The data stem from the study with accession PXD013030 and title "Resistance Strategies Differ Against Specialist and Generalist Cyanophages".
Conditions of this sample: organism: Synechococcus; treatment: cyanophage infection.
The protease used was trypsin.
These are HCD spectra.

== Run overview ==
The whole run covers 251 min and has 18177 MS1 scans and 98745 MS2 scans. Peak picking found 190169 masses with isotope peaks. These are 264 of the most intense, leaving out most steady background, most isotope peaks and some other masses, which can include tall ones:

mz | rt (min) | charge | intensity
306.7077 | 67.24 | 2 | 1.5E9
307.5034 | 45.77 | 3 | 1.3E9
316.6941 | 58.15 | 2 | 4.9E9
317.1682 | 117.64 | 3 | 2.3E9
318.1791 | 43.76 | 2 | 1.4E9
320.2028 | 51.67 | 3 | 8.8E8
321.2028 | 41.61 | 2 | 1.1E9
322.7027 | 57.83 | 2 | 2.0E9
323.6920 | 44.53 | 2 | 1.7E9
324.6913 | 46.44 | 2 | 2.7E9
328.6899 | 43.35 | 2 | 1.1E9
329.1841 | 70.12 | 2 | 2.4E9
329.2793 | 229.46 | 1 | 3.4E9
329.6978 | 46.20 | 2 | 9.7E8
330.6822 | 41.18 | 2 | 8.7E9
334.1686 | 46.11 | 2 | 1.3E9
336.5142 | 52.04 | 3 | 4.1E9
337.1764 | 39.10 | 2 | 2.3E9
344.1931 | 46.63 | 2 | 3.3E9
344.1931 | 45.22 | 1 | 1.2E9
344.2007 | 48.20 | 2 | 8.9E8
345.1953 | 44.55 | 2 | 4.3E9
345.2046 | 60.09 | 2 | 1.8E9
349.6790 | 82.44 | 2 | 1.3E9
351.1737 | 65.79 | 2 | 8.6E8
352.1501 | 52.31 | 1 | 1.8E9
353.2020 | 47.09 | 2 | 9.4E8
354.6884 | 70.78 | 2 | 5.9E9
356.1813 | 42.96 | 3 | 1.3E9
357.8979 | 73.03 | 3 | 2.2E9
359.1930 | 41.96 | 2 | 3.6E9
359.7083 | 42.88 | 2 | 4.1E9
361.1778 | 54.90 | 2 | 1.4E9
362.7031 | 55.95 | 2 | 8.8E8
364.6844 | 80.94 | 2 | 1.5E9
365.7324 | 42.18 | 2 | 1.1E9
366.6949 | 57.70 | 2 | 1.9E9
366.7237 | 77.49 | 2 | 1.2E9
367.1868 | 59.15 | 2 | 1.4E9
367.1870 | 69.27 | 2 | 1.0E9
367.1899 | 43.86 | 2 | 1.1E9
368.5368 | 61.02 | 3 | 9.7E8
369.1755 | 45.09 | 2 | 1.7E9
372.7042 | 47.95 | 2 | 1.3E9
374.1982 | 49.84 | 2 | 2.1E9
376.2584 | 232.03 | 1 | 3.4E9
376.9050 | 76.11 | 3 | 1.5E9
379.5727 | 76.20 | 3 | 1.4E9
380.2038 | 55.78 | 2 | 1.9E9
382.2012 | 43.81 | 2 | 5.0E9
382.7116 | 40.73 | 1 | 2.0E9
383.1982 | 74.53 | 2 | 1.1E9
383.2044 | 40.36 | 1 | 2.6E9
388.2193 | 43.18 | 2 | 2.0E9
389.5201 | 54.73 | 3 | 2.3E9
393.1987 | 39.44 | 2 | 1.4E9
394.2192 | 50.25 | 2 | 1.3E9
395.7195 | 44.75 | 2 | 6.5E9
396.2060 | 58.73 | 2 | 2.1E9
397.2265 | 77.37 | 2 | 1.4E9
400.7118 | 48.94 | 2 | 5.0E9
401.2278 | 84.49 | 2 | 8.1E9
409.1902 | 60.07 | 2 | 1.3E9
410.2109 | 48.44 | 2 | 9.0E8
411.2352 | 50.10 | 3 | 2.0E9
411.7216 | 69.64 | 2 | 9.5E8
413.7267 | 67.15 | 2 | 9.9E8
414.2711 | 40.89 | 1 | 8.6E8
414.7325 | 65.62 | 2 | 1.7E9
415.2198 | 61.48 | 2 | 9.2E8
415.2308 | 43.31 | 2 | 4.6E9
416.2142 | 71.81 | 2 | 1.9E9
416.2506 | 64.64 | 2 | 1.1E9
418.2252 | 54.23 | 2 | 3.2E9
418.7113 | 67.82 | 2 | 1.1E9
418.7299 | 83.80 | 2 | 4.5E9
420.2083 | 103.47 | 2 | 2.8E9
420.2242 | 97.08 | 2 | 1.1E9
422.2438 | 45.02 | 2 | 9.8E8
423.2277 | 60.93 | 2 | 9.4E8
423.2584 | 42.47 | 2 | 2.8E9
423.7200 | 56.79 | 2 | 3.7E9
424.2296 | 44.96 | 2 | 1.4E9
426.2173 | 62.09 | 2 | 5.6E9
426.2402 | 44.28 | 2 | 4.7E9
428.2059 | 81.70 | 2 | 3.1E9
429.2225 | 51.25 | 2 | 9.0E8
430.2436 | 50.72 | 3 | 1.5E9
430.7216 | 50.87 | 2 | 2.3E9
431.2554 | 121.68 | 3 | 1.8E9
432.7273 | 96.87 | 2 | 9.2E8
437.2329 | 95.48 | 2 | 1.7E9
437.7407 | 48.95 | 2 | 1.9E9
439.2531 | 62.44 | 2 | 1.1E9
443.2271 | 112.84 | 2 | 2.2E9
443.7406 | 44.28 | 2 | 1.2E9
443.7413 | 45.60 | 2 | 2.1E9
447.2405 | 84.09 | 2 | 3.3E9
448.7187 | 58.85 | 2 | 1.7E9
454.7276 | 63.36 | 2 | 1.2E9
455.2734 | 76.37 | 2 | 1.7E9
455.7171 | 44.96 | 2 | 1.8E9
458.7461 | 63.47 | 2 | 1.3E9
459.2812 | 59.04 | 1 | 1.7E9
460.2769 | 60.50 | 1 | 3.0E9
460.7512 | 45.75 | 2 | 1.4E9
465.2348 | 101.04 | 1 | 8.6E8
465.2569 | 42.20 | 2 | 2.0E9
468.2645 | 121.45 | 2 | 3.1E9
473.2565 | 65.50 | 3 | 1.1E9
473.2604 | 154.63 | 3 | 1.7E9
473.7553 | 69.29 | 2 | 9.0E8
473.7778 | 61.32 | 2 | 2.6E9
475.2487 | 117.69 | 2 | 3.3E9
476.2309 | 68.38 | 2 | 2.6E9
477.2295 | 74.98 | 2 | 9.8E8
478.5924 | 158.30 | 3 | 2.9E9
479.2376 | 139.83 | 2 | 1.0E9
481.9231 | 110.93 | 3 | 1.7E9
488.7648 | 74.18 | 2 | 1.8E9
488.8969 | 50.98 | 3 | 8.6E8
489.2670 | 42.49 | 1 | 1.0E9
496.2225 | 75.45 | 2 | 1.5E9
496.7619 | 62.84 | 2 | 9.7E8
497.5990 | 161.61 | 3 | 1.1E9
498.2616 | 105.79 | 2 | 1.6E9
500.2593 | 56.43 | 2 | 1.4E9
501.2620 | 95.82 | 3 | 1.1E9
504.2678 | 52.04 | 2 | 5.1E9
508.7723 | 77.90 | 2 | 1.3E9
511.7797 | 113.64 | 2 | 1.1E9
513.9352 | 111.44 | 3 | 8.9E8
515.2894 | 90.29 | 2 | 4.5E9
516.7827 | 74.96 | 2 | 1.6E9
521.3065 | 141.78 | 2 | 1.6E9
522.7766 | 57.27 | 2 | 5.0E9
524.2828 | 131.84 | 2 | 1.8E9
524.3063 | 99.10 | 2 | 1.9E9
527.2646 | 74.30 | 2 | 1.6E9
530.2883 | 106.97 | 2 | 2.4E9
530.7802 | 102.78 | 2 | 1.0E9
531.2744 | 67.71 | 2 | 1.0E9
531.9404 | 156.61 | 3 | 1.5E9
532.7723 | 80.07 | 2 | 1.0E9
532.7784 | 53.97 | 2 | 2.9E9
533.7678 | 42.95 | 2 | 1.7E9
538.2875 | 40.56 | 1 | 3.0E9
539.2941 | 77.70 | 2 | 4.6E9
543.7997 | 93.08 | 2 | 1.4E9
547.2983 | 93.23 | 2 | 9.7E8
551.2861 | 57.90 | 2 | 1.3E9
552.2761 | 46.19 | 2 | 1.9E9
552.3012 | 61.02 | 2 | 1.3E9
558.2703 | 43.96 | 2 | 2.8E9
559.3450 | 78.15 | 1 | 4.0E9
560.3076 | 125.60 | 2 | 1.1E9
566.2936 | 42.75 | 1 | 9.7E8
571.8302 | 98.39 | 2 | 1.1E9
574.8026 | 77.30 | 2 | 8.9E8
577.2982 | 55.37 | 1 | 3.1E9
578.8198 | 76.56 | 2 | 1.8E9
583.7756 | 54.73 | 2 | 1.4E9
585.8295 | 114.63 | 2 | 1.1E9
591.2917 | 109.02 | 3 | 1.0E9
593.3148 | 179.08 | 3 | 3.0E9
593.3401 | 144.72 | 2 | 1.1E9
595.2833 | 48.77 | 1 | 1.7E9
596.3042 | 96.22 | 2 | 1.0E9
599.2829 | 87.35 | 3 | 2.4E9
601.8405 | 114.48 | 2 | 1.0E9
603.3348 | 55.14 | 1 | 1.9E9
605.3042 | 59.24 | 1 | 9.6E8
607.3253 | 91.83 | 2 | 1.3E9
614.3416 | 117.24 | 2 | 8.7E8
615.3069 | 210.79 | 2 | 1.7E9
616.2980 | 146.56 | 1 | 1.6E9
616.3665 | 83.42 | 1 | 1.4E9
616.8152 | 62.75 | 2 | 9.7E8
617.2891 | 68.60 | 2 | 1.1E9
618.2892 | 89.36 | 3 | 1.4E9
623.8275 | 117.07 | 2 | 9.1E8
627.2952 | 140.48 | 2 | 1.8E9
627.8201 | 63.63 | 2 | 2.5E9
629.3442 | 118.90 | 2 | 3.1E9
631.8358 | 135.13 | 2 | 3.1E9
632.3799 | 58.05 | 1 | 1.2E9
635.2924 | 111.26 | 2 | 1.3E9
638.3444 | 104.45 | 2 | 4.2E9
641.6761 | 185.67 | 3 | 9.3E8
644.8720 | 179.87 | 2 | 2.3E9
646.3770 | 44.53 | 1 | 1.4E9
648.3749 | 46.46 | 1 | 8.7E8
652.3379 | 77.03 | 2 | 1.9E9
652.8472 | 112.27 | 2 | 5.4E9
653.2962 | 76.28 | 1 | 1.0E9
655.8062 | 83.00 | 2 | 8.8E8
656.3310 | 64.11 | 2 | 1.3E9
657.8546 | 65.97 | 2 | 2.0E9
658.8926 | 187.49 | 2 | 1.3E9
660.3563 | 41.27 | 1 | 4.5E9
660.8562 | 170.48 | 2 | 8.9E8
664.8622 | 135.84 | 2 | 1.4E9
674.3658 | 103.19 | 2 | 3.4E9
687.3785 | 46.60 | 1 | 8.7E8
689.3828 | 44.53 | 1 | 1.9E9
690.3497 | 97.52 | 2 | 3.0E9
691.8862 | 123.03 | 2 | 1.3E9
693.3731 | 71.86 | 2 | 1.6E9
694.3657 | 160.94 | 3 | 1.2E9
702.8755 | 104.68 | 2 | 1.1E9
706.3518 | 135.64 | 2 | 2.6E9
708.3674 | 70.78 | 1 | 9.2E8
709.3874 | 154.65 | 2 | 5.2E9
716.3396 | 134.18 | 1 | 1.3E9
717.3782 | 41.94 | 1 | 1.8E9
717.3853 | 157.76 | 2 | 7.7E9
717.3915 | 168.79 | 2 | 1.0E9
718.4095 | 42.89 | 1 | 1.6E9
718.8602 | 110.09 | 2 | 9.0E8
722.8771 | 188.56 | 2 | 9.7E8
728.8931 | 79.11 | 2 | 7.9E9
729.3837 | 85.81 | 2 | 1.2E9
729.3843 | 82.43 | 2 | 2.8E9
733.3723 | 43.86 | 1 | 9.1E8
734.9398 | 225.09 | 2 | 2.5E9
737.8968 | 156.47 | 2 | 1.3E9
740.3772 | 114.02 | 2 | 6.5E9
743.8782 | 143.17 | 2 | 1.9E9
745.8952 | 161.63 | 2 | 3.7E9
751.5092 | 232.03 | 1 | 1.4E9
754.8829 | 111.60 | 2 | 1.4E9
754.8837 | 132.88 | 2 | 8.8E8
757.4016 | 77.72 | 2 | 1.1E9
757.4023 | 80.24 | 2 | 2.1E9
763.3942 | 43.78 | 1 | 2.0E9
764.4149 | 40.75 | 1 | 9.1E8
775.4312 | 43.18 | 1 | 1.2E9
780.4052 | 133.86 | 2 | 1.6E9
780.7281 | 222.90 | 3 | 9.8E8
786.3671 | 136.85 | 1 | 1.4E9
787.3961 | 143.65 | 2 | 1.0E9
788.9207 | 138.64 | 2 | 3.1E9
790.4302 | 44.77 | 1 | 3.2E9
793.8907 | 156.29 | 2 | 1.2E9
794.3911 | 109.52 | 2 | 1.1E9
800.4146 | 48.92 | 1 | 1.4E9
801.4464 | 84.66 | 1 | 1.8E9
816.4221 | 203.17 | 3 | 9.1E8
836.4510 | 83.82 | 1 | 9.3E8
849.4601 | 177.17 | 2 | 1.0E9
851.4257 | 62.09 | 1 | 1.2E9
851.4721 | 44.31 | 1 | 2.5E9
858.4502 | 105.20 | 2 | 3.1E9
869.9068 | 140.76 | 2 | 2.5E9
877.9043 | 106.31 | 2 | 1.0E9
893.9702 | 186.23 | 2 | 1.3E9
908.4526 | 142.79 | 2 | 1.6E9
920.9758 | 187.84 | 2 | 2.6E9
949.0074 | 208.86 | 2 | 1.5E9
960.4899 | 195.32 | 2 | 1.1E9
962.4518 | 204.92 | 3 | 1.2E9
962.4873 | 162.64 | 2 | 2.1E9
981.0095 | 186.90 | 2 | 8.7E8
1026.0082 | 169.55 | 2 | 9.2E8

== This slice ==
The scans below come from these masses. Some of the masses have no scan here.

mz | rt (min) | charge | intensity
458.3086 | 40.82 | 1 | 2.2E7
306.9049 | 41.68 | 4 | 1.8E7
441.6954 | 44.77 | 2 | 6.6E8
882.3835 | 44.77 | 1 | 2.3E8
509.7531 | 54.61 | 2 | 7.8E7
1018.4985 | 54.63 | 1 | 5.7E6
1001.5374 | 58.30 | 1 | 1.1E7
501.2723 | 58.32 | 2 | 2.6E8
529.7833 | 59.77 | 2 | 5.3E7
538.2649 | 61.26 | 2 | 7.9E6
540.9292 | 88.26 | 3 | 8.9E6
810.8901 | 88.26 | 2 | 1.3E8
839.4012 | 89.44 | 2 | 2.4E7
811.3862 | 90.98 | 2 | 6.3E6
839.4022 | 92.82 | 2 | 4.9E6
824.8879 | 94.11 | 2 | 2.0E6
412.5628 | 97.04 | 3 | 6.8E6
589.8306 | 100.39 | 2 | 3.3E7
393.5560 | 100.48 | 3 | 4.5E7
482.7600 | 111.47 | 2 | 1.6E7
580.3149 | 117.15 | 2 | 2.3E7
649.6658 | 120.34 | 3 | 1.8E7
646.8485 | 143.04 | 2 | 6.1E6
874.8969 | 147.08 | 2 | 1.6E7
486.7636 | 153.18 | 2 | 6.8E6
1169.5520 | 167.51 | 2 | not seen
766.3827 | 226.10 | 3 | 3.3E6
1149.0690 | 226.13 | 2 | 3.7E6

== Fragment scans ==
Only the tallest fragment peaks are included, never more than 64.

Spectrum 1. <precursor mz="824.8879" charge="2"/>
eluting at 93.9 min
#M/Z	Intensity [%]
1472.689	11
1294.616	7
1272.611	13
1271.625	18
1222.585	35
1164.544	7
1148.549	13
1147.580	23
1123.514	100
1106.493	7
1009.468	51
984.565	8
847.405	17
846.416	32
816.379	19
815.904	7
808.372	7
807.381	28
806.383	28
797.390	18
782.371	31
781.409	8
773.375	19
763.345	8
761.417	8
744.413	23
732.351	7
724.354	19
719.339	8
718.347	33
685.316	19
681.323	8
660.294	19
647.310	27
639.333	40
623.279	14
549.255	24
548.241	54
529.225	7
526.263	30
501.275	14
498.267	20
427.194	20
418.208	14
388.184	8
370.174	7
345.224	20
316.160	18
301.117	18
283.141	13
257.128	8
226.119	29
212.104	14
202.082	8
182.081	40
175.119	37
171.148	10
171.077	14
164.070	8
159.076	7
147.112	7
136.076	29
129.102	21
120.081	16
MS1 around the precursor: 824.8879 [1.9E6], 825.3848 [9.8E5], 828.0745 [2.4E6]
Ranking: {"SGGPQVNYQAVGS[Formyl]GSGR": "tentative, 45%", "SGGPQVNYQAVGSGS[Formyl]GR": "tentative, 45%", "anything else": "doubtful, 10%"}
Positional isomers that this scan does not fully resolve.
Peak identities (top candidate):
m/z 136.08: Imm-Y
m/z 175.12: y1
m/z 202.08: b3
m/z 212.10: int. GGP
m/z 226.12: int. PQ
m/z 283.14: int. GPQ
m/z 427.19: b5
m/z 498.27: a6
m/z 526.26: b6
m/z 548.24: y6
m/z 623.28: b7-NH3
m/z 647.31: y7
m/z 718.35: y8
m/z 724.35: y14²⁺
m/z 816.38: precursor-NH3²⁺
m/z 846.42: y9
m/z 1009.47: y10
m/z 1106.49: y11-NH3
m/z 1123.51: y11
m/z 1222.59: y12

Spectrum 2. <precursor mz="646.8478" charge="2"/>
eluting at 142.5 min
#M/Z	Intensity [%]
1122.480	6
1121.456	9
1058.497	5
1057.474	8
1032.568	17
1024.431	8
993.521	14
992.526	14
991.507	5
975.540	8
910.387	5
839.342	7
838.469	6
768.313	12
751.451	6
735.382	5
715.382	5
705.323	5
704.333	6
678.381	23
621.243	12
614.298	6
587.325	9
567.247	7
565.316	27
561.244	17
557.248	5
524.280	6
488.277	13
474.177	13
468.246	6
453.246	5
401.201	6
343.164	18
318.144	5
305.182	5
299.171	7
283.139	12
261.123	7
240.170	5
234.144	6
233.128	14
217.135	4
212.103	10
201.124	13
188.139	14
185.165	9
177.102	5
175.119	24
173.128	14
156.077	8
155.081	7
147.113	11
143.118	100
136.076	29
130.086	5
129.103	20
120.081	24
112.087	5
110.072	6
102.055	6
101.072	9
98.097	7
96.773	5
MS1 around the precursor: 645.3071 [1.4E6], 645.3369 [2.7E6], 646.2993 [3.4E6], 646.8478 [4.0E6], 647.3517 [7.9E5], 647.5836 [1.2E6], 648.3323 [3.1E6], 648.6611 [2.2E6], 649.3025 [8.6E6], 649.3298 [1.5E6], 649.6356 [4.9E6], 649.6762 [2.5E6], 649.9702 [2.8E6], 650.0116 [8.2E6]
Ranking: {"YPGPSLPIYASK": "confident, 99%"}
Peak identities:
m/z 129.10: y1-H2O
m/z 130.09: y1-NH3
m/z 136.08: Imm-Y
m/z 147.11: y1
m/z 233.13: a2
m/z 234.14: y2
m/z 261.12: b2
m/z 305.18: y3
m/z 318.14: b3
m/z 468.25: y4
m/z 488.28: y9²⁺
m/z 565.32: y11²⁺
m/z 678.38: y6
m/z 975.54: y9
m/z 1032.57: y10

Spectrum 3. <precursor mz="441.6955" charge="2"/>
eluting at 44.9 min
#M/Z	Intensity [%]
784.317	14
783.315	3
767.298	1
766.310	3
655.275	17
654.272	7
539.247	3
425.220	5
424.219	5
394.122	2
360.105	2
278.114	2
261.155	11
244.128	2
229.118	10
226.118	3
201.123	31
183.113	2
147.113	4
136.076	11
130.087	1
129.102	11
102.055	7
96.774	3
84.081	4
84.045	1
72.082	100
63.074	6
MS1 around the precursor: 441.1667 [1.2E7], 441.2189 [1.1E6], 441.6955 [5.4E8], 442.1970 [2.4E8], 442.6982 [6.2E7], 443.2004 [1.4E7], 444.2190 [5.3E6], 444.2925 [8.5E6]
Ranking: {"VEDDYNK": "confident, 99%"}
Peak identities:
m/z 72.08: Imm-V
m/z 84.05: Imm-E-H2O
m/z 84.08: Imm-K-NH3
m/z 102.06: Imm-E
m/z 129.10: y1-H2O
m/z 130.09: y1-NH3
m/z 136.08: Imm-Y
m/z 147.11: y1
m/z 201.12: a2
m/z 229.12: b2
m/z 244.13: y2-NH3
m/z 261.16: y2
m/z 278.11: int. YN
m/z 360.11: int. EDD
m/z 394.12: int. DDY
m/z 424.22: y3
m/z 539.25: y4
m/z 654.27: y5
m/z 783.32: y6

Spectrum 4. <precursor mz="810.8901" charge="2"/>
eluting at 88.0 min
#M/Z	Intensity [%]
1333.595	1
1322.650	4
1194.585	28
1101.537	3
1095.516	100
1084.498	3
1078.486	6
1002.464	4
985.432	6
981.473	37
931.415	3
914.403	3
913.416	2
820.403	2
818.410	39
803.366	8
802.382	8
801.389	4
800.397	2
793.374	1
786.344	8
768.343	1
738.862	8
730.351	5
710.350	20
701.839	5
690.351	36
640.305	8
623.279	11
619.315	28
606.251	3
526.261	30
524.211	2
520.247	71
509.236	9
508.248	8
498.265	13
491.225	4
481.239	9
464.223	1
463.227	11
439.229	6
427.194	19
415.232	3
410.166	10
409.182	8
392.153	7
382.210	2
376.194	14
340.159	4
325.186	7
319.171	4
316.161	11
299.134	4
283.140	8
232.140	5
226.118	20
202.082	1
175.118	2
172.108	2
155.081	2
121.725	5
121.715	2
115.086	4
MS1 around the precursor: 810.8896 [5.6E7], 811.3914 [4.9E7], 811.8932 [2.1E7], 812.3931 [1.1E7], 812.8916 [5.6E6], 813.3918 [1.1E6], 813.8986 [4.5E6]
Ranking: {"SGGPQVNYQAVGSGSGR": "confident, 99%"}
Peak identities:
m/z 155.08: int. GP
m/z 175.12: y1
m/z 202.08: b3
m/z 226.12: int. PQ
m/z 232.14: y2
m/z 283.14: int. GPQ
m/z 299.13: b4
m/z 319.17: y3
m/z 325.19: int. PQV
m/z 340.16: int. GGPQ
m/z 376.19: y4
m/z 382.21: int. GPQV
m/z 409.18: b5-H2O
m/z 410.17: b5-NH3
m/z 427.19: b5
m/z 439.23: int. PQVN
m/z 463.23: y5
m/z 498.27: a6
m/z 508.25: b6-H2O
m/z 509.24: b6-NH3
m/z 520.25: y6
m/z 526.26: b6
m/z 619.32: y7
m/z 623.28: b7-NH3
m/z 640.31: b7
m/z 690.35: y8
m/z 701.84: y14-NH3²⁺
m/z 710.35: y14²⁺
m/z 730.35: y15-NH3²⁺
m/z 738.86: y15²⁺
m/z 786.34: b8-NH3
m/z 800.40: y9-H2O
m/z 801.39: y9-NH3
m/z 802.38: precursor-NH3²⁺
m/z 803.37: b8
m/z 818.41: y9
m/z 913.42: b9-H2O
m/z 914.40: b9-NH3
m/z 981.47: y10
m/z 985.43: b10-NH3
m/z 1002.46: b10
m/z 1078.49: y11-NH3
m/z 1084.50: b11-NH3
m/z 1095.52: y11
m/z 1101.54: b11
m/z 1194.59: y12
m/z 1322.65: y13

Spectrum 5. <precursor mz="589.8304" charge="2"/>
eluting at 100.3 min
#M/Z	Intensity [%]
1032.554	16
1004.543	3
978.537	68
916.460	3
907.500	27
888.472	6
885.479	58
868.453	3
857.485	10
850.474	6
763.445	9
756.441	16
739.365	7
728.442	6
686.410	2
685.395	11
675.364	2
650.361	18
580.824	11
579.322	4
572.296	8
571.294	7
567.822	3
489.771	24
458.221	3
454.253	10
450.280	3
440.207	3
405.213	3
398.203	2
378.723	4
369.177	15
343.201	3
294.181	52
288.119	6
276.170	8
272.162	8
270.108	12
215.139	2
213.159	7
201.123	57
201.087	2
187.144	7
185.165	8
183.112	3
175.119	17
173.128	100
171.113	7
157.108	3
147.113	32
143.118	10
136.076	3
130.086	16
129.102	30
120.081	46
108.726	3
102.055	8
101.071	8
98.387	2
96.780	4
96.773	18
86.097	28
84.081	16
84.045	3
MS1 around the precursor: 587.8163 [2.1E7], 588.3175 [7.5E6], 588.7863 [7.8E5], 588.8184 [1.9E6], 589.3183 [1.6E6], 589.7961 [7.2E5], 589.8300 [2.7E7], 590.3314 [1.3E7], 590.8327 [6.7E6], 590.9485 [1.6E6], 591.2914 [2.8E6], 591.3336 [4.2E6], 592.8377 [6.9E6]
Ranking: {"TVAGSIAEFKR": "confident, 99%"}
Peak identities:
m/z 84.05: Imm-E-H2O
m/z 84.08: Imm-K-NH3
m/z 86.10: Imm-L/I
m/z 102.06: Imm-E
m/z 120.08: Imm-F
m/z 143.12: int. VA-CO
m/z 157.11: y1-H2O
m/z 171.11: int. VA
m/z 173.13: a2
m/z 175.12: y1
m/z 183.11: b2-H2O
m/z 201.09: int. AE
m/z 201.12: b2
m/z 272.16: b3
m/z 276.17: int. FK
m/z 398.20: b5-H2O
m/z 405.21: int. EFK
m/z 450.28: y3
m/z 454.25: y8²⁺
m/z 489.77: y9²⁺
m/z 579.32: y4
m/z 580.82: precursor-H2O²⁺
m/z 650.36: y5
m/z 763.45: y6
m/z 850.47: y7
m/z 907.50: y8
m/z 978.54: y9
m/z 1004.54: b10

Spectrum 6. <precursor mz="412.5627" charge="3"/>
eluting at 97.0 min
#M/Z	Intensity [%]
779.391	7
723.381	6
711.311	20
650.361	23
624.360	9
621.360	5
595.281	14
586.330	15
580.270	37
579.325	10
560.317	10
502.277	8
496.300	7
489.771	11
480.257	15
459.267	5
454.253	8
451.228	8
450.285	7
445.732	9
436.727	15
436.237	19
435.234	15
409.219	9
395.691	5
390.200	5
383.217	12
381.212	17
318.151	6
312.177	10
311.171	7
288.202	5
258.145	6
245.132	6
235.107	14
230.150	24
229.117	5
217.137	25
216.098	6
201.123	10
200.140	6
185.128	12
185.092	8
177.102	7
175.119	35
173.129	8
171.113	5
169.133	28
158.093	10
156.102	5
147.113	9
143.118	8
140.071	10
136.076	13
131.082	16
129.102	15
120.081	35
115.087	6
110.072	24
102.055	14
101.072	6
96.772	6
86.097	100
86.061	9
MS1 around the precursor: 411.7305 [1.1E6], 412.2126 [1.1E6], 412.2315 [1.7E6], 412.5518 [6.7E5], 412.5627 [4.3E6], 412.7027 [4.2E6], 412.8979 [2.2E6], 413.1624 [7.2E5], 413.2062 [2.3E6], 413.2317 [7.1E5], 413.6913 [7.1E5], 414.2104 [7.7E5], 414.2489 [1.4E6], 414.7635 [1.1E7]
Ranking: {"[Carbamidomethyl]-TVAGSIAEFKR": "tentative, 40%", "anything else": "tentative, 60%"}
Peak identities:
m/z 86.10: Imm-L/I
m/z 102.06: Imm-E
m/z 120.08: Imm-F
m/z 131.08: a1
m/z 158.09: y1-NH3
m/z 175.12: y1
m/z 216.10: int. AGS
m/z 230.15: a2
m/z 258.15: b2
m/z 311.17: b3-H2O
m/z 450.29: y3
m/z 454.25: y8²⁺
m/z 489.77: y9²⁺
m/z 579.33: y4
m/z 650.36: y5

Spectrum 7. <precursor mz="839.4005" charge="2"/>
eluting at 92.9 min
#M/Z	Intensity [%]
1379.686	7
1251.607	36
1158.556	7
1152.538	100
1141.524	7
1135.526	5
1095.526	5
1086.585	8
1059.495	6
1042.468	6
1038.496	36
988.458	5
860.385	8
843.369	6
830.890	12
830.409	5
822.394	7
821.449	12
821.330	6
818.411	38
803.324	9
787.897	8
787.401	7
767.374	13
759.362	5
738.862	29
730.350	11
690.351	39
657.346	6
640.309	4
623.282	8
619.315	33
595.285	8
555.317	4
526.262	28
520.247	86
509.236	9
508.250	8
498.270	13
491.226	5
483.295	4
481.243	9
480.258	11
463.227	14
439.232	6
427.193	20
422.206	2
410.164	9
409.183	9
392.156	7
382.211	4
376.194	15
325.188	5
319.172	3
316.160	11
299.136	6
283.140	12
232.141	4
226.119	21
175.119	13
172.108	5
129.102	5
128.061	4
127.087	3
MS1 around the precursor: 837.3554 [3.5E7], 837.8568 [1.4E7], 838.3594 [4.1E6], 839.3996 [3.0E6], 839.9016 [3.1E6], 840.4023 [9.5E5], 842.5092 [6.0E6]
Ranking: unassigned

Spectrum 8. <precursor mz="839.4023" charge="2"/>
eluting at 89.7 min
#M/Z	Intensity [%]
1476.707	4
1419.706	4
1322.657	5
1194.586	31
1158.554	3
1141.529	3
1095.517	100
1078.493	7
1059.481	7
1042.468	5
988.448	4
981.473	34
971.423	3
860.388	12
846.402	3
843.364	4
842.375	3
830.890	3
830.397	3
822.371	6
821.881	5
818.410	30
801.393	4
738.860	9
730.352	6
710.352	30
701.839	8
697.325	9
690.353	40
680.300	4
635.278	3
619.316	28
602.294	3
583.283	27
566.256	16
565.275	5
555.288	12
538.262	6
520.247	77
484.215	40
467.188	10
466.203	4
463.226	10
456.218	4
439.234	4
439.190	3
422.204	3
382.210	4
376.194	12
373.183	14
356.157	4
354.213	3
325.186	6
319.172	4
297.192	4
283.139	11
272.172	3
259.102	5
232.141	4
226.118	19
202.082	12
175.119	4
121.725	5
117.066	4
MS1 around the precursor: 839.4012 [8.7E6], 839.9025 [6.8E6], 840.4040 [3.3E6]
Ranking: no confident match

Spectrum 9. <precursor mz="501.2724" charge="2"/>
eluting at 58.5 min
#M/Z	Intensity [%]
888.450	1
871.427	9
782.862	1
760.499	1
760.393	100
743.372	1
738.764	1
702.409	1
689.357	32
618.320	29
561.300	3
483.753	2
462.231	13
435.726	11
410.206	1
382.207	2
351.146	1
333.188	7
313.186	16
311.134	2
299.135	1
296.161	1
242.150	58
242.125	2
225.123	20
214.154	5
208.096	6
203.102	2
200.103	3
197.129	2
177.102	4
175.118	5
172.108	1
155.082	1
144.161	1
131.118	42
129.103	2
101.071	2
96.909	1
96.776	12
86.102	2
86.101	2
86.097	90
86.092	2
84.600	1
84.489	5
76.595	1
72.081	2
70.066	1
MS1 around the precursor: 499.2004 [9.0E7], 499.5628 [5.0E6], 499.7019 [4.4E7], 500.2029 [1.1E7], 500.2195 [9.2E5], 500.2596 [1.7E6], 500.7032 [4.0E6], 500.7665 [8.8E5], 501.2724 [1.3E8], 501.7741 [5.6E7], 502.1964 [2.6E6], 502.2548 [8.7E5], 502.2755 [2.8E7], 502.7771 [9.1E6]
Ranking: {"LQAAGVESAR": "confident, 99%"}
Peak identities:
m/z 72.08: Imm-V
m/z 86.10: Imm-L/I
m/z 101.07: Imm-Q
m/z 172.11: int. QA-CO
m/z 175.12: y1
m/z 200.10: int. QA
m/z 214.15: a2
m/z 225.12: b2-NH3
m/z 242.15: b2
m/z 296.16: b3-NH3
m/z 313.19: b3
m/z 333.19: y3
m/z 435.73: y9-H2O²⁺
m/z 462.23: y4
m/z 561.30: y5
m/z 618.32: y6
m/z 689.36: y7
m/z 743.37: y8-NH3
m/z 760.39: y8
m/z 871.43: y9-NH3
m/z 888.45: y9

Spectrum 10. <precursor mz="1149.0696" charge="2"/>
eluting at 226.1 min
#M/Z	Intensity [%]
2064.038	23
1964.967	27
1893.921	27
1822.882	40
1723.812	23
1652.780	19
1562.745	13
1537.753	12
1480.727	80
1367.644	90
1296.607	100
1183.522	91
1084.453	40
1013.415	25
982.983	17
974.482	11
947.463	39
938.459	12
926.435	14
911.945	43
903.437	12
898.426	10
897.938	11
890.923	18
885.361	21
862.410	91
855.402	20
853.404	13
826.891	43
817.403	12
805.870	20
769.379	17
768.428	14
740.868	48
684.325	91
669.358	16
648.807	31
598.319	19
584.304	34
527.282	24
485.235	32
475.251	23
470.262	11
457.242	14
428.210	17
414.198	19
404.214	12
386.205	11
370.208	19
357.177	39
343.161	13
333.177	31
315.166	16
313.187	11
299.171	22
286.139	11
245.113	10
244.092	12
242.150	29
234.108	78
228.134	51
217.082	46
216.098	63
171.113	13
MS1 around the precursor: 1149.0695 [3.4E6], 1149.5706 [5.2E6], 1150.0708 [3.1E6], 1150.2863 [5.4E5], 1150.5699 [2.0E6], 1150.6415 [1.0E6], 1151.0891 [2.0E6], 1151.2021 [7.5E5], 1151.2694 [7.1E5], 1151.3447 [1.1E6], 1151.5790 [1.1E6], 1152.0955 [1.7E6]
Ranking: {"DTTSDDIHQAVIAIGDAVAAVQS": "confident, 99%"}
Peak identities:
m/z 171.11: int. AV
m/z 216.10: y2-H2O
m/z 217.08: b2
m/z 228.13: int. VQ
m/z 234.11: y2
m/z 242.15: int. AIG
m/z 244.09: int. GDA
m/z 286.14: int. IGD
m/z 299.17: int. QAV
m/z 313.19: int. AVAA
m/z 315.17: y3-H2O
m/z 333.18: y3
m/z 343.16: int. GDAV
m/z 357.18: int. AIGD
m/z 370.21: int. AAVQ
m/z 386.21: y4-H2O
m/z 404.21: y4
m/z 457.24: y5-H2O
m/z 475.25: y5
m/z 648.81: b12²⁺
m/z 684.33: b13²⁺
m/z 740.87: b14²⁺
m/z 769.38: b15²⁺
m/z 817.40: y9
m/z 826.89: b16²⁺
m/z 853.40: b17-H2O²⁺
m/z 862.41: b17²⁺
m/z 885.36: b8
m/z 903.44: b18-NH3²⁺
m/z 911.95: b18²⁺
m/z 938.46: b19-H2O²⁺
m/z 947.46: b19²⁺
m/z 982.98: b20²⁺
m/z 1013.42: b9
m/z 1084.45: b10
m/z 1183.52: b11
m/z 1296.61: b12
m/z 1367.64: b13
m/z 1480.73: b14
m/z 1537.75: b15
m/z 1652.78: b16
m/z 1723.81: b17
m/z 1822.88: b18
m/z 1893.92: b19
m/z 1964.97: b20
m/z 2064.04: b21

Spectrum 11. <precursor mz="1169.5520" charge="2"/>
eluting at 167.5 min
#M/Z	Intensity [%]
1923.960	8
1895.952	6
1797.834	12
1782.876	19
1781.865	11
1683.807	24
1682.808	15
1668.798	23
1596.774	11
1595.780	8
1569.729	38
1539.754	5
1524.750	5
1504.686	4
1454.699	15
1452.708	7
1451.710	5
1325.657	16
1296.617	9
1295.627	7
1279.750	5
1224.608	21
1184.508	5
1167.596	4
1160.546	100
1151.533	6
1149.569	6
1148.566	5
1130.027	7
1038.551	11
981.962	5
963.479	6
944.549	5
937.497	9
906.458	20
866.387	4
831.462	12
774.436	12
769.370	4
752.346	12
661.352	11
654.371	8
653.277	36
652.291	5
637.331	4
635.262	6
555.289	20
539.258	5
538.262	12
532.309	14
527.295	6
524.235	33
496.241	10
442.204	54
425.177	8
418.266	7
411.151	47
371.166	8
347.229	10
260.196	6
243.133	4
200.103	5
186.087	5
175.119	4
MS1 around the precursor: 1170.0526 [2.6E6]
Ranking: {"QPSDLEVDETGETYLENASLK": "confident, 99%"}
Peak identities:
m/z 186.09: int. NA
m/z 243.13: int. LE
m/z 260.20: y2
m/z 347.23: y3
m/z 411.15: b4-NH3
m/z 418.27: y4
m/z 524.24: b5-NH3
m/z 532.31: y5
m/z 652.29: b6-H2O
m/z 653.28: b6-NH3
m/z 661.35: y6
m/z 752.35: b7-NH3
m/z 769.37: b7
m/z 774.44: y7
m/z 866.39: b8-H2O
m/z 937.50: y8
m/z 1038.55: y9
m/z 1149.57: y10-H2O
m/z 1160.55: precursor-H2O²⁺
m/z 1167.60: y10
m/z 1224.61: y11
m/z 1325.66: y12
m/z 1454.70: y13
m/z 1569.73: y14
m/z 1668.80: y15
m/z 1797.83: y16

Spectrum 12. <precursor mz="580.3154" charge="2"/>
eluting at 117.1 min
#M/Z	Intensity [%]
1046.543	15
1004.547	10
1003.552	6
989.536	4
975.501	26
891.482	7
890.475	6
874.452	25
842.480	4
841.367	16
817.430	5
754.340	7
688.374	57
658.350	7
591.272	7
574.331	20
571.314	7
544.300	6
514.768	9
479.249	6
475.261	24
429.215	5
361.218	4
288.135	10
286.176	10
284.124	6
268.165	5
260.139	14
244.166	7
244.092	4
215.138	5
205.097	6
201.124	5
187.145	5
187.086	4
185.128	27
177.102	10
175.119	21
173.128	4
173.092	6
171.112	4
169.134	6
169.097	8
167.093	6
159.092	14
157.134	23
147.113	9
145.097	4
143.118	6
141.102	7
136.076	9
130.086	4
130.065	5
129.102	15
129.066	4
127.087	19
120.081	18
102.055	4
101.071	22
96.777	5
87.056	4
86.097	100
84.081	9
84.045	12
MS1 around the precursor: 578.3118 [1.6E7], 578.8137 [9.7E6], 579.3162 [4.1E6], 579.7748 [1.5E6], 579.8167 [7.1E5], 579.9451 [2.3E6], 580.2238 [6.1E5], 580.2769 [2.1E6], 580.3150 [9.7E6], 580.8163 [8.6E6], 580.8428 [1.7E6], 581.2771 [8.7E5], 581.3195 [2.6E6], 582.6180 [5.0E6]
Ranking: {"IATWNVNSVR": "confident, 99%"}
Peak identities:
m/z 86.10: Imm-L/I
m/z 87.06: Imm-N
m/z 145.10: int. AT-CO
m/z 157.13: a2
m/z 159.09: Imm-W
m/z 173.09: int. AT
m/z 175.12: y1
m/z 185.13: b2
m/z 260.14: int. TW-CO
m/z 268.17: b3-H2O
m/z 286.18: b3
m/z 288.14: int. TW
m/z 361.22: y3
m/z 429.22: y7-NH3²⁺
m/z 475.26: y4
m/z 479.25: y8-H2O²⁺
m/z 514.77: y9-H2O²⁺
m/z 571.31: precursor-H2O²⁺
m/z 574.33: y5
m/z 688.37: y6
m/z 874.45: y7
m/z 975.50: y8
m/z 1046.54: y9

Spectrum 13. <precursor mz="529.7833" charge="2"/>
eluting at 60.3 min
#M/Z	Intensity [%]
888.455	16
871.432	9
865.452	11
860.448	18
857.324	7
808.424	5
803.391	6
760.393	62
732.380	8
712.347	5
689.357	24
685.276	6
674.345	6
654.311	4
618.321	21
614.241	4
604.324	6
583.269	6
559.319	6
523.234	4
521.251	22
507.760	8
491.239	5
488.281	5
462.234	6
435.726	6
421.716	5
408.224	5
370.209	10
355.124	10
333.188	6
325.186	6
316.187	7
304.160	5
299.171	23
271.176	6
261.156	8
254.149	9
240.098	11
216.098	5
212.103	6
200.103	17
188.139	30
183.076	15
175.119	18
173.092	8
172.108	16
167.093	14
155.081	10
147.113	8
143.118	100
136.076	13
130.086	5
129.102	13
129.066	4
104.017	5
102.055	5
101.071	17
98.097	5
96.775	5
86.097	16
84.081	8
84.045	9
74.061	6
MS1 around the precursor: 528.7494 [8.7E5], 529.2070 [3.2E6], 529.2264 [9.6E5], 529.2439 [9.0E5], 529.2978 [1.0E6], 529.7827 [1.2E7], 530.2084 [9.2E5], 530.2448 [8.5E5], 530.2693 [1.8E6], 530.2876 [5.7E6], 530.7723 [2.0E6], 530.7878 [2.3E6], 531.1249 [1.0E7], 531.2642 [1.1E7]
Compared with scan 9, this peptide measures about 57.02 Da heavier. The peaks in common include scan 9's y1, y3, y4, y6, y7, y8 and y9. Shifted by that mass: scan 9's b2 to 299.17, b3 to 370.21.
Ranking: {"[Carbamidomethyl]-LQAAGVESAR": "fairly confident, 85%", "anything else": "doubtful, 15%"}
Peak identities:
m/z 84.05: Imm-E-H2O
m/z 86.10: Imm-L/I
m/z 101.07: Imm-Q
m/z 102.06: Imm-E
m/z 129.07: int. AG
m/z 143.12: a1
m/z 172.11: int. QA-CO
m/z 175.12: y1
m/z 200.10: int. QA
m/z 271.18: a2
m/z 299.17: b2
m/z 333.19: y3
m/z 370.21: b3
m/z 435.73: y9-H2O²⁺
m/z 462.23: y4
m/z 618.32: y6
m/z 689.36: y7
m/z 760.39: y8
m/z 871.43: y9-NH3
m/z 888.46: y9

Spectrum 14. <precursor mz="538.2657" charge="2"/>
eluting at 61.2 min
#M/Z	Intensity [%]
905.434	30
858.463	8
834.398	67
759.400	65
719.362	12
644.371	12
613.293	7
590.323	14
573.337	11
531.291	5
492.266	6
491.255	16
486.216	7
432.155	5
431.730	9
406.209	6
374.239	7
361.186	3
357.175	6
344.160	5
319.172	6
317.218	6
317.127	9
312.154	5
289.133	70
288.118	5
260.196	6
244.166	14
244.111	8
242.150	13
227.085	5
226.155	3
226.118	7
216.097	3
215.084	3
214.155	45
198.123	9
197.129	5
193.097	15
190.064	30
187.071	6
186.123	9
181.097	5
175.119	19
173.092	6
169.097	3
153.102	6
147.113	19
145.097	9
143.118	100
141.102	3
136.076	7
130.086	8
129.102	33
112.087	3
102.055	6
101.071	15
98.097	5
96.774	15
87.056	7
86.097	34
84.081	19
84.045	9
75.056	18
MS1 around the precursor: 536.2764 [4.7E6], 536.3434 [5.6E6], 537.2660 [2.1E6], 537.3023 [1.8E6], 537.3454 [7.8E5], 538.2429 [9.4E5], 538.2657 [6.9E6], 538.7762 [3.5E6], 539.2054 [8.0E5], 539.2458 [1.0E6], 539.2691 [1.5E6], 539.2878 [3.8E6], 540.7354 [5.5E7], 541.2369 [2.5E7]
Ranking: {"[Carbamidomethyl]-C[Carbamidomethyl]VDAAQNIK": "fairly confident, 90%"}
Peak identities:
m/z 84.05: Imm-Q-NH3
m/z 84.08: Imm-K-NH3
m/z 86.10: Imm-L/I
m/z 87.06: Imm-N
m/z 101.07: Imm-Q
m/z 129.10: y1-H2O
m/z 130.09: y1-NH3
m/z 147.11: y1
m/z 190.06: a1
m/z 260.20: y2
m/z 289.13: a2
m/z 317.13: b2
m/z 357.18: int. VDAA
m/z 374.24: y3
m/z 432.16: b3
m/z 573.34: y5
m/z 644.37: y6
m/z 759.40: y7
m/z 858.46: y8

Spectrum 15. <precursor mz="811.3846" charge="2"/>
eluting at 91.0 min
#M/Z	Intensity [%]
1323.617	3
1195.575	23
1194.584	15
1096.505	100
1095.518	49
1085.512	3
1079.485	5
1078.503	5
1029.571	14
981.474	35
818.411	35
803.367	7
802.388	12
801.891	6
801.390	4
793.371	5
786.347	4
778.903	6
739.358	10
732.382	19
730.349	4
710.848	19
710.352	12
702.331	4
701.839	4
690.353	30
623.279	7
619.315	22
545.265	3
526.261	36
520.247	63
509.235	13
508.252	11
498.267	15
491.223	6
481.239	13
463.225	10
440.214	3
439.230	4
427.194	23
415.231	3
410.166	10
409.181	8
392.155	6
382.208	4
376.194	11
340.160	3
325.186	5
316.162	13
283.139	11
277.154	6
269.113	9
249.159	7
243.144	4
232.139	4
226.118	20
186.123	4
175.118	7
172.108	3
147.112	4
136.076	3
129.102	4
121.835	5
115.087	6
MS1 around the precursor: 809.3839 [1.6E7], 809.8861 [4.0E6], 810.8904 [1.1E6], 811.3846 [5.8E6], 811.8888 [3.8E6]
Relative to scan 4, the neutral mass is about 0.99 Da heavier. Shared peaks include that scan's y2, y4, y5, y6, y7, y8, y9 and y10. Moved by the same mass, divided by the ion's charge: scan 4's y11 to 1096.51, y12 to 1195.58, y13 to 1323.62, y14²⁺ to 710.85, y15²⁺ to 739.36.
Ranking: {"SGGPQVN[Deamidated]YQAVGSGSGR": "leaning, 80%", "SGGPQVNYQAVGSGSGR via the M+1 peak": "doubtful, 15%"}
Either deamidation, or the instrument picked a heavier isotope.
Peak identities (top candidate):
m/z 136.08: Imm-Y
m/z 175.12: y1
m/z 226.12: int. PQ
m/z 232.14: y2
m/z 283.14: int. GPQ
m/z 325.19: int. PQV
m/z 340.16: int. GGPQ
m/z 376.19: y4
m/z 382.21: int. GPQV
m/z 409.18: b5-H2O
m/z 410.17: b5-NH3
m/z 427.19: b5
m/z 440.21: int. PQVN[Deamidated]
m/z 463.23: y5
m/z 498.27: a6
m/z 508.25: b6-H2O
m/z 509.24: b6-NH3
m/z 520.25: y6
m/z 526.26: b6
m/z 619.32: y7
m/z 623.28: b7-H2O
m/z 690.35: y8
m/z 701.84: y14-H2O²⁺
m/z 702.33: y14-NH3²⁺
m/z 710.85: y14²⁺
m/z 730.35: y15-H2O²⁺
m/z 739.36: y15²⁺
m/z 786.35: b8-H2O
m/z 801.39: y9-NH3
m/z 818.41: y9
m/z 981.47: y10
m/z 1096.51: y11
m/z 1195.58: y12
m/z 1323.62: y13

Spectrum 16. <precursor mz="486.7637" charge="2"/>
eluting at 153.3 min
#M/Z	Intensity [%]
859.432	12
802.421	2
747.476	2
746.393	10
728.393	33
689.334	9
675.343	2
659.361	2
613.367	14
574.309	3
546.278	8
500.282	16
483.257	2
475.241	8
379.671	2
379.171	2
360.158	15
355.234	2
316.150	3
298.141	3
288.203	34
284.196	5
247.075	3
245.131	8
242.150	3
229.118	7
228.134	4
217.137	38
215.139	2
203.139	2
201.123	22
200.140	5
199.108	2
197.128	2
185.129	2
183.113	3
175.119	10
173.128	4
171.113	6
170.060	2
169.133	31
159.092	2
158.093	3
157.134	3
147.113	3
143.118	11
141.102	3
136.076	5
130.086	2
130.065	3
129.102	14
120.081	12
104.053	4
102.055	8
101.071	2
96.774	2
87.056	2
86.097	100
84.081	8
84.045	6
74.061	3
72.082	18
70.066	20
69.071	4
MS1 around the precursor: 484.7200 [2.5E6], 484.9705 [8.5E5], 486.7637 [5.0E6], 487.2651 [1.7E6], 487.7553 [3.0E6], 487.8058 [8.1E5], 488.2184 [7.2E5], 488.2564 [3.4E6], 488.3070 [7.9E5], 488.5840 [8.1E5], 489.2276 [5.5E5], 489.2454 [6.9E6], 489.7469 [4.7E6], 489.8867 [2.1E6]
Ranking: {"IMDLPDLR": "confident, 99%"}
Peak identities:
m/z 70.07: Imm-P
m/z 86.10: Imm-L/I
m/z 104.05: Imm-M
m/z 158.09: y1-NH3
m/z 175.12: y1
m/z 201.12: int. DL-CO
m/z 217.14: a2
m/z 229.12: int. DL
m/z 245.13: b2
m/z 247.08: int. MD
m/z 288.20: y2
m/z 360.16: b3
m/z 483.26: y4-NH3
m/z 500.28: y4
m/z 613.37: y5
m/z 728.39: y6
m/z 859.43: y7

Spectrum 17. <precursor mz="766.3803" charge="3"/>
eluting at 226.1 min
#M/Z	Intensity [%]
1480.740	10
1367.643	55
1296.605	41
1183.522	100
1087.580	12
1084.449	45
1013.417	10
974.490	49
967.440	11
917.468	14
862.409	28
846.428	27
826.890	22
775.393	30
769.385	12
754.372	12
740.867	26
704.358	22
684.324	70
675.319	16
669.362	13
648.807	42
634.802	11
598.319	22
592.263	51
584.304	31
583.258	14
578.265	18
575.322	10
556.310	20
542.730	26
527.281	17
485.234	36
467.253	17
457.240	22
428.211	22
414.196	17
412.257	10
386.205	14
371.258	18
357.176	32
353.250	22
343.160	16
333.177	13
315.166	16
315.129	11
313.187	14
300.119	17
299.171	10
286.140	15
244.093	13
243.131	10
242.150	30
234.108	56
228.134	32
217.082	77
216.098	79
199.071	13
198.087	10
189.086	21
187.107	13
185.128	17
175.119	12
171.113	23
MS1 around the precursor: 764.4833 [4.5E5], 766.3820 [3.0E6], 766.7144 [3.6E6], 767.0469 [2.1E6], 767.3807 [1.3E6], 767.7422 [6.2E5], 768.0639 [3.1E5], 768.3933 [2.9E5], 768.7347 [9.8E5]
The same neutral mass as scan 10, at another charge and at about the same time. Shared peaks include scan 10's b13²⁺, b14, b14²⁺, b15²⁺, b16²⁺, b17²⁺, y2 and y3.
Ranking: {"DTTSDDIHQAVIAIGDAVAAVQS": "confident, 99%"}
Peak identities:
m/z 171.11: int. AV
m/z 185.13: int. IA
m/z 189.09: a2
m/z 199.07: b2-H2O
m/z 216.10: y2-H2O
m/z 217.08: b2
m/z 228.13: int. VQ
m/z 234.11: y2
m/z 242.15: int. AIG
m/z 244.09: int. GDA
m/z 286.14: int. IGD
m/z 299.17: int. QAV
m/z 300.12: b3-H2O
m/z 313.19: int. AVAA
m/z 315.17: y3-H2O
m/z 333.18: y3
m/z 343.16: int. GDAV
m/z 357.18: int. AIGD
m/z 386.21: y4-H2O
m/z 412.26: int. QAVI
m/z 457.24: y5-H2O
m/z 542.73: b10²⁺
m/z 556.31: y6-H2O
m/z 583.26: b11-H2O²⁺
m/z 592.26: b11²⁺
m/z 648.81: b12²⁺
m/z 675.32: b13-H2O²⁺
m/z 684.32: b13²⁺
m/z 740.87: b14²⁺
m/z 769.39: b15²⁺
m/z 826.89: b16²⁺
m/z 862.41: b17²⁺
m/z 1013.42: b9
m/z 1084.45: b10
m/z 1183.52: b11
m/z 1296.61: b12
m/z 1367.64: b13
m/z 1480.74: b14

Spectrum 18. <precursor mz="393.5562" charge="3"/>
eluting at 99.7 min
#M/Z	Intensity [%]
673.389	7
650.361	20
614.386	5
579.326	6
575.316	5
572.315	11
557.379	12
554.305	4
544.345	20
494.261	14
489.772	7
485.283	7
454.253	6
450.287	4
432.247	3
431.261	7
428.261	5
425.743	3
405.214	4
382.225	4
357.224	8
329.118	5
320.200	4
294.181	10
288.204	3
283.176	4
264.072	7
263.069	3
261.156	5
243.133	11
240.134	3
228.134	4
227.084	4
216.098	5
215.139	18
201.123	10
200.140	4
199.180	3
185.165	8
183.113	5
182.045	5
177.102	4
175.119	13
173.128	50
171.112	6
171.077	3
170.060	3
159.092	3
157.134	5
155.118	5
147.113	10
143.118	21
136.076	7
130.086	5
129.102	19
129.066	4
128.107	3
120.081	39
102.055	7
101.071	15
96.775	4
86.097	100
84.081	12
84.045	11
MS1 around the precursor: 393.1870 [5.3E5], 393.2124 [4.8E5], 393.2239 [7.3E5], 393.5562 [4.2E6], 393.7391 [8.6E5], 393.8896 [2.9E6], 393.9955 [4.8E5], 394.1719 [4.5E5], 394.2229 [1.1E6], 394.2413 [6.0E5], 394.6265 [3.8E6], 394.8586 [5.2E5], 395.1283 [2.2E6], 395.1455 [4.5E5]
The same neutral mass as scan 5, at another charge. The peaks in common include that scan's b2, y1, y3, y4, y5, y8²⁺ and y9²⁺.
Ranking: {"TVAGSIAEFKR": "confident, 99%"}
Peak identities:
m/z 84.05: Imm-E-H2O
m/z 84.08: Imm-K-NH3
m/z 86.10: Imm-L/I
m/z 101.07: int. AG-CO
m/z 102.06: Imm-E
m/z 120.08: Imm-F
m/z 129.07: int. AG
m/z 143.12: int. VA-CO
m/z 171.11: int. VA
m/z 173.13: a2
m/z 175.12: y1
m/z 183.11: b2-H2O
m/z 201.12: b2
m/z 216.10: int. AGS
m/z 228.13: int. VAG
m/z 382.23: y6²⁺
m/z 405.21: int. EFK
m/z 425.74: y7²⁺
m/z 450.29: y3
m/z 454.25: y8²⁺
m/z 489.77: y9²⁺
m/z 494.26: b10-NH3²⁺
m/z 579.33: y4
m/z 650.36: y5

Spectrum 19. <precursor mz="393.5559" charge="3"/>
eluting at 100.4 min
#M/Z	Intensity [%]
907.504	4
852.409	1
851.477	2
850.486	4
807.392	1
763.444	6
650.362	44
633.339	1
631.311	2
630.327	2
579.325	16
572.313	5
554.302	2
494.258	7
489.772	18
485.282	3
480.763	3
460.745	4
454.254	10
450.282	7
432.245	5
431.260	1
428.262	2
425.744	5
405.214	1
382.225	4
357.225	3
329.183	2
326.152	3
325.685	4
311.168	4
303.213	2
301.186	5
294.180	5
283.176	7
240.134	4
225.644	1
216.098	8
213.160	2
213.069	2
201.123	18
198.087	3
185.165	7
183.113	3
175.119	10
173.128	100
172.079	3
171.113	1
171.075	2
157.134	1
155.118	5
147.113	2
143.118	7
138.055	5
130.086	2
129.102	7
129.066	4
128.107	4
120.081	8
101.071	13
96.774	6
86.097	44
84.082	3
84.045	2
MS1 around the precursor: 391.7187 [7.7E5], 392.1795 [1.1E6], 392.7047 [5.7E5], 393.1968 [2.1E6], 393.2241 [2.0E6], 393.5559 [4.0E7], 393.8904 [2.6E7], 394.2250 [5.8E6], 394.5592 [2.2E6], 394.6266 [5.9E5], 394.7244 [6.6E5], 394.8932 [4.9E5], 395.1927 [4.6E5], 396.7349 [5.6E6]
Same neutral mass as scan 5, in a different charge state and at about the same time. Recurring here: that scan's y3, y4, y5, y6, y7, y8, y8²⁺ and y9²⁺.
Ranking: {"TVAGSIAEFKR": "confident, 99%"}
Peak identities:
m/z 84.05: Imm-E-H2O
m/z 84.08: Imm-K-NH3
m/z 86.10: Imm-L/I
m/z 101.07: int. AG-CO
m/z 120.08: Imm-F
m/z 129.07: int. AG
m/z 143.12: int. VA-CO
m/z 171.11: int. VA
m/z 173.13: a2
m/z 175.12: y1
m/z 183.11: b2-H2O
m/z 198.09: int. AGS-H2O
m/z 201.12: b2
m/z 216.10: int. AGS
m/z 225.64: y3²⁺
m/z 301.19: a4
m/z 303.21: y2
m/z 311.17: b4-H2O
m/z 325.69: y5²⁺
m/z 329.18: b4
m/z 382.23: y6²⁺
m/z 405.21: int. EFK
m/z 425.74: y7²⁺
m/z 450.28: y3
m/z 454.25: y8²⁺
m/z 480.76: y9-H2O²⁺
m/z 489.77: y9²⁺
m/z 494.26: b10-NH3²⁺
m/z 579.33: y4
m/z 633.34: y5-NH3
m/z 650.36: y5
m/z 763.44: y6
m/z 850.49: y7
m/z 907.50: y8

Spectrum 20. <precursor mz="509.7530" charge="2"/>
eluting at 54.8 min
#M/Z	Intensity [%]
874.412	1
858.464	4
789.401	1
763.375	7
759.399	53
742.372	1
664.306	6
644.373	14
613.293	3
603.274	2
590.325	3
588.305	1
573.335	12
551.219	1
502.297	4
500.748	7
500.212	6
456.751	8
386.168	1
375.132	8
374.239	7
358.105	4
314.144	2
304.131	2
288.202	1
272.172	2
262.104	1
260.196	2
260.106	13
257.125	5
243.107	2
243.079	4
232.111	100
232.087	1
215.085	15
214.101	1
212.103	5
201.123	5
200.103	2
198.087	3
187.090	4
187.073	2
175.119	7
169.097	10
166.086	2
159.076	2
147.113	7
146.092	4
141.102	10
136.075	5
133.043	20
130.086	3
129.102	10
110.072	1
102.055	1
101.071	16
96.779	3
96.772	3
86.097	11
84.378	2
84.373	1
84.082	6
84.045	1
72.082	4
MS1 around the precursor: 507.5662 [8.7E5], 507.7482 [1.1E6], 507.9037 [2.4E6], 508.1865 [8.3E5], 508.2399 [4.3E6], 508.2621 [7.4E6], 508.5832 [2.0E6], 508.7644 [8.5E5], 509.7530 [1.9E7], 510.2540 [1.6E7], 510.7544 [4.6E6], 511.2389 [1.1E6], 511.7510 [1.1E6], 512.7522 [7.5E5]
Compared with scan 14, the neutral mass is about 57.03 Da lighter. The peaks in common include that scan's y1, y2, y3, y5, y6, y7 and y8. Shifted by that mass: scan 14's b2 to 260.11, b3 to 375.13.
Ranking: {"C[Carbamidomethyl]VDAAQNIK": "confident, 99%"}
Peak identities:
m/z 72.08: Imm-V
m/z 84.05: Imm-Q-NH3
m/z 84.08: Imm-K-NH3
m/z 86.10: Imm-L/I
m/z 101.07: Imm-Q
m/z 129.10: y1-H2O
m/z 130.09: y1-NH3
m/z 133.04: a1
m/z 147.11: y1
m/z 200.10: int. AQ
m/z 232.11: a2
m/z 243.11: int. QN
m/z 260.11: b2
m/z 260.20: y2
m/z 314.14: int. AQN
m/z 374.24: y3
m/z 375.13: b3
m/z 386.17: int. DAAQ
m/z 500.75: precursor-H2O²⁺
m/z 502.30: y4
m/z 573.34: y5
m/z 644.37: y6
m/z 742.37: y7-NH3
m/z 759.40: y7
m/z 858.46: y8

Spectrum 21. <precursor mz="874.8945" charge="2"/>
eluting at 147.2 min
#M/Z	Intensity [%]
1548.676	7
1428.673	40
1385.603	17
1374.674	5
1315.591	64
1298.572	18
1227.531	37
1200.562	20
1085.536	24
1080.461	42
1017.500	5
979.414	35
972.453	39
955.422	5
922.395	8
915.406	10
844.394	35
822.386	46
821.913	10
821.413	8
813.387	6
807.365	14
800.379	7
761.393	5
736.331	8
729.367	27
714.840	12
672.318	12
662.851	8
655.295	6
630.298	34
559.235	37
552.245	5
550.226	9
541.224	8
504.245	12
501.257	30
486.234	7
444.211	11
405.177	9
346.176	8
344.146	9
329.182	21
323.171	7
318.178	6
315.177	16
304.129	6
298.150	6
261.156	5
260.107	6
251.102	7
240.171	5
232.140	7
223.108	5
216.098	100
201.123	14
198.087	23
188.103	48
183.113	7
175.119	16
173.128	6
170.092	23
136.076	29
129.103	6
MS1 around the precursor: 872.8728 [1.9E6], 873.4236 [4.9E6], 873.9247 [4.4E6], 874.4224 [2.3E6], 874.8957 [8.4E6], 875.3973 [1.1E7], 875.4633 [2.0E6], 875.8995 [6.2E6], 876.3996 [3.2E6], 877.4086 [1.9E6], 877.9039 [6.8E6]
Ranking: no reliable match

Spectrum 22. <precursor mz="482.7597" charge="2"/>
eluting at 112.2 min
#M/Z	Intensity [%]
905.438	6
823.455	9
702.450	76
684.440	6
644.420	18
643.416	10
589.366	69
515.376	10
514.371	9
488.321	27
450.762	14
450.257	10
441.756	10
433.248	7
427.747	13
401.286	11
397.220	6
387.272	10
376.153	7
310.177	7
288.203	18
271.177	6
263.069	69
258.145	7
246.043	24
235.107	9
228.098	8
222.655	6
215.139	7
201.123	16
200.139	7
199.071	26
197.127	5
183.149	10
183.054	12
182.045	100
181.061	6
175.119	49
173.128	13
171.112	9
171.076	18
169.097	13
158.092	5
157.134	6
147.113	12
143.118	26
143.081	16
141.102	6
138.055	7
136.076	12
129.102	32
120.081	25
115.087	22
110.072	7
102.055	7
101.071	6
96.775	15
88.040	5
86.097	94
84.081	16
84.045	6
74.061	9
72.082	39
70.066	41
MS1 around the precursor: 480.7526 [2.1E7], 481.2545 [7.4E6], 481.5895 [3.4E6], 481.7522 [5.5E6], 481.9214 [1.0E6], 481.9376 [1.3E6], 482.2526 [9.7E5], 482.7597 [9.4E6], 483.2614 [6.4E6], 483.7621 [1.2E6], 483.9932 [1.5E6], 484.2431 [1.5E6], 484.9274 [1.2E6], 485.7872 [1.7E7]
Ranking: {"M[Oxidation]DLTSLLR": "confident, 99%"}
Peak identities:
m/z 74.06: Imm-T
m/z 86.10: Imm-L/I
m/z 88.04: Imm-D
m/z 158.09: y1-NH3
m/z 175.12: y1
m/z 199.07: b2-CH4SO
m/z 263.07: b2
m/z 271.18: y2-NH3
m/z 288.20: y2
m/z 376.15: b3
m/z 401.29: y3
m/z 450.76: precursor-CH4SO²⁺
m/z 488.32: y4
m/z 589.37: y5
m/z 684.44: y6-H2O
m/z 702.45: y6

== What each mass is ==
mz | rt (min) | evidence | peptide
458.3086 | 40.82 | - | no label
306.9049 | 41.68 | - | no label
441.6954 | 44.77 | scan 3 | VEDDYNK
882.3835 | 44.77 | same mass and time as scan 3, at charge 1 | VEDDYNK
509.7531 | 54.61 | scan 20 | C[Carbamidomethyl]VDAAQNIK
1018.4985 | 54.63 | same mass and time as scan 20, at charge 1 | C[Carbamidomethyl]VDAAQNIK
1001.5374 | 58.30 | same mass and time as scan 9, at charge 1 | LQAAGVESAR
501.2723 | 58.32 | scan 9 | LQAAGVESAR
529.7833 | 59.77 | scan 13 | [Carbamidomethyl]-LQAAGVESAR
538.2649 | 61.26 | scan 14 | [Carbamidomethyl]-C[Carbamidomethyl]VDAAQNIK
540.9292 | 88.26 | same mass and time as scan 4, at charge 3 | SGGPQVNYQAVGSGSGR
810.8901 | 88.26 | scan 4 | SGGPQVNYQAVGSGSGR
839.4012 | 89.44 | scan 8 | no label
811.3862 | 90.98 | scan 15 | SGGPQVN[Deamidated]YQAVGSGSGR (uncertain)
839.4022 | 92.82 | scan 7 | no label
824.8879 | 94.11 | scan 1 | SGGPQVNYQAVGS[Formyl]GSGR (site uncertain)
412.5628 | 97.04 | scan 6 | [Carbamidomethyl]-TVAGSIAEFKR (only a guess)
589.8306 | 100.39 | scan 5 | TVAGSIAEFKR
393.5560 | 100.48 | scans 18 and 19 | TVAGSIAEFKR
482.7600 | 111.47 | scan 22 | M[Oxidation]DLTSLLR
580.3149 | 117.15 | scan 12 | IATWNVNSVR
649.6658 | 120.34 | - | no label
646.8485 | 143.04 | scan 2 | YPGPSLPIYASK
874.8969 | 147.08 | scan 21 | no label
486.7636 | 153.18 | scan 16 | IMDLPDLR
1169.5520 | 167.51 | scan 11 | QPSDLEVDETGETYLENASLK
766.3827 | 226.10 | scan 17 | DTTSDDIHQAVIAIGDAVAAVQS
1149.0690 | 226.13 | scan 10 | DTTSDDIHQAVIAIGDAVAAVQS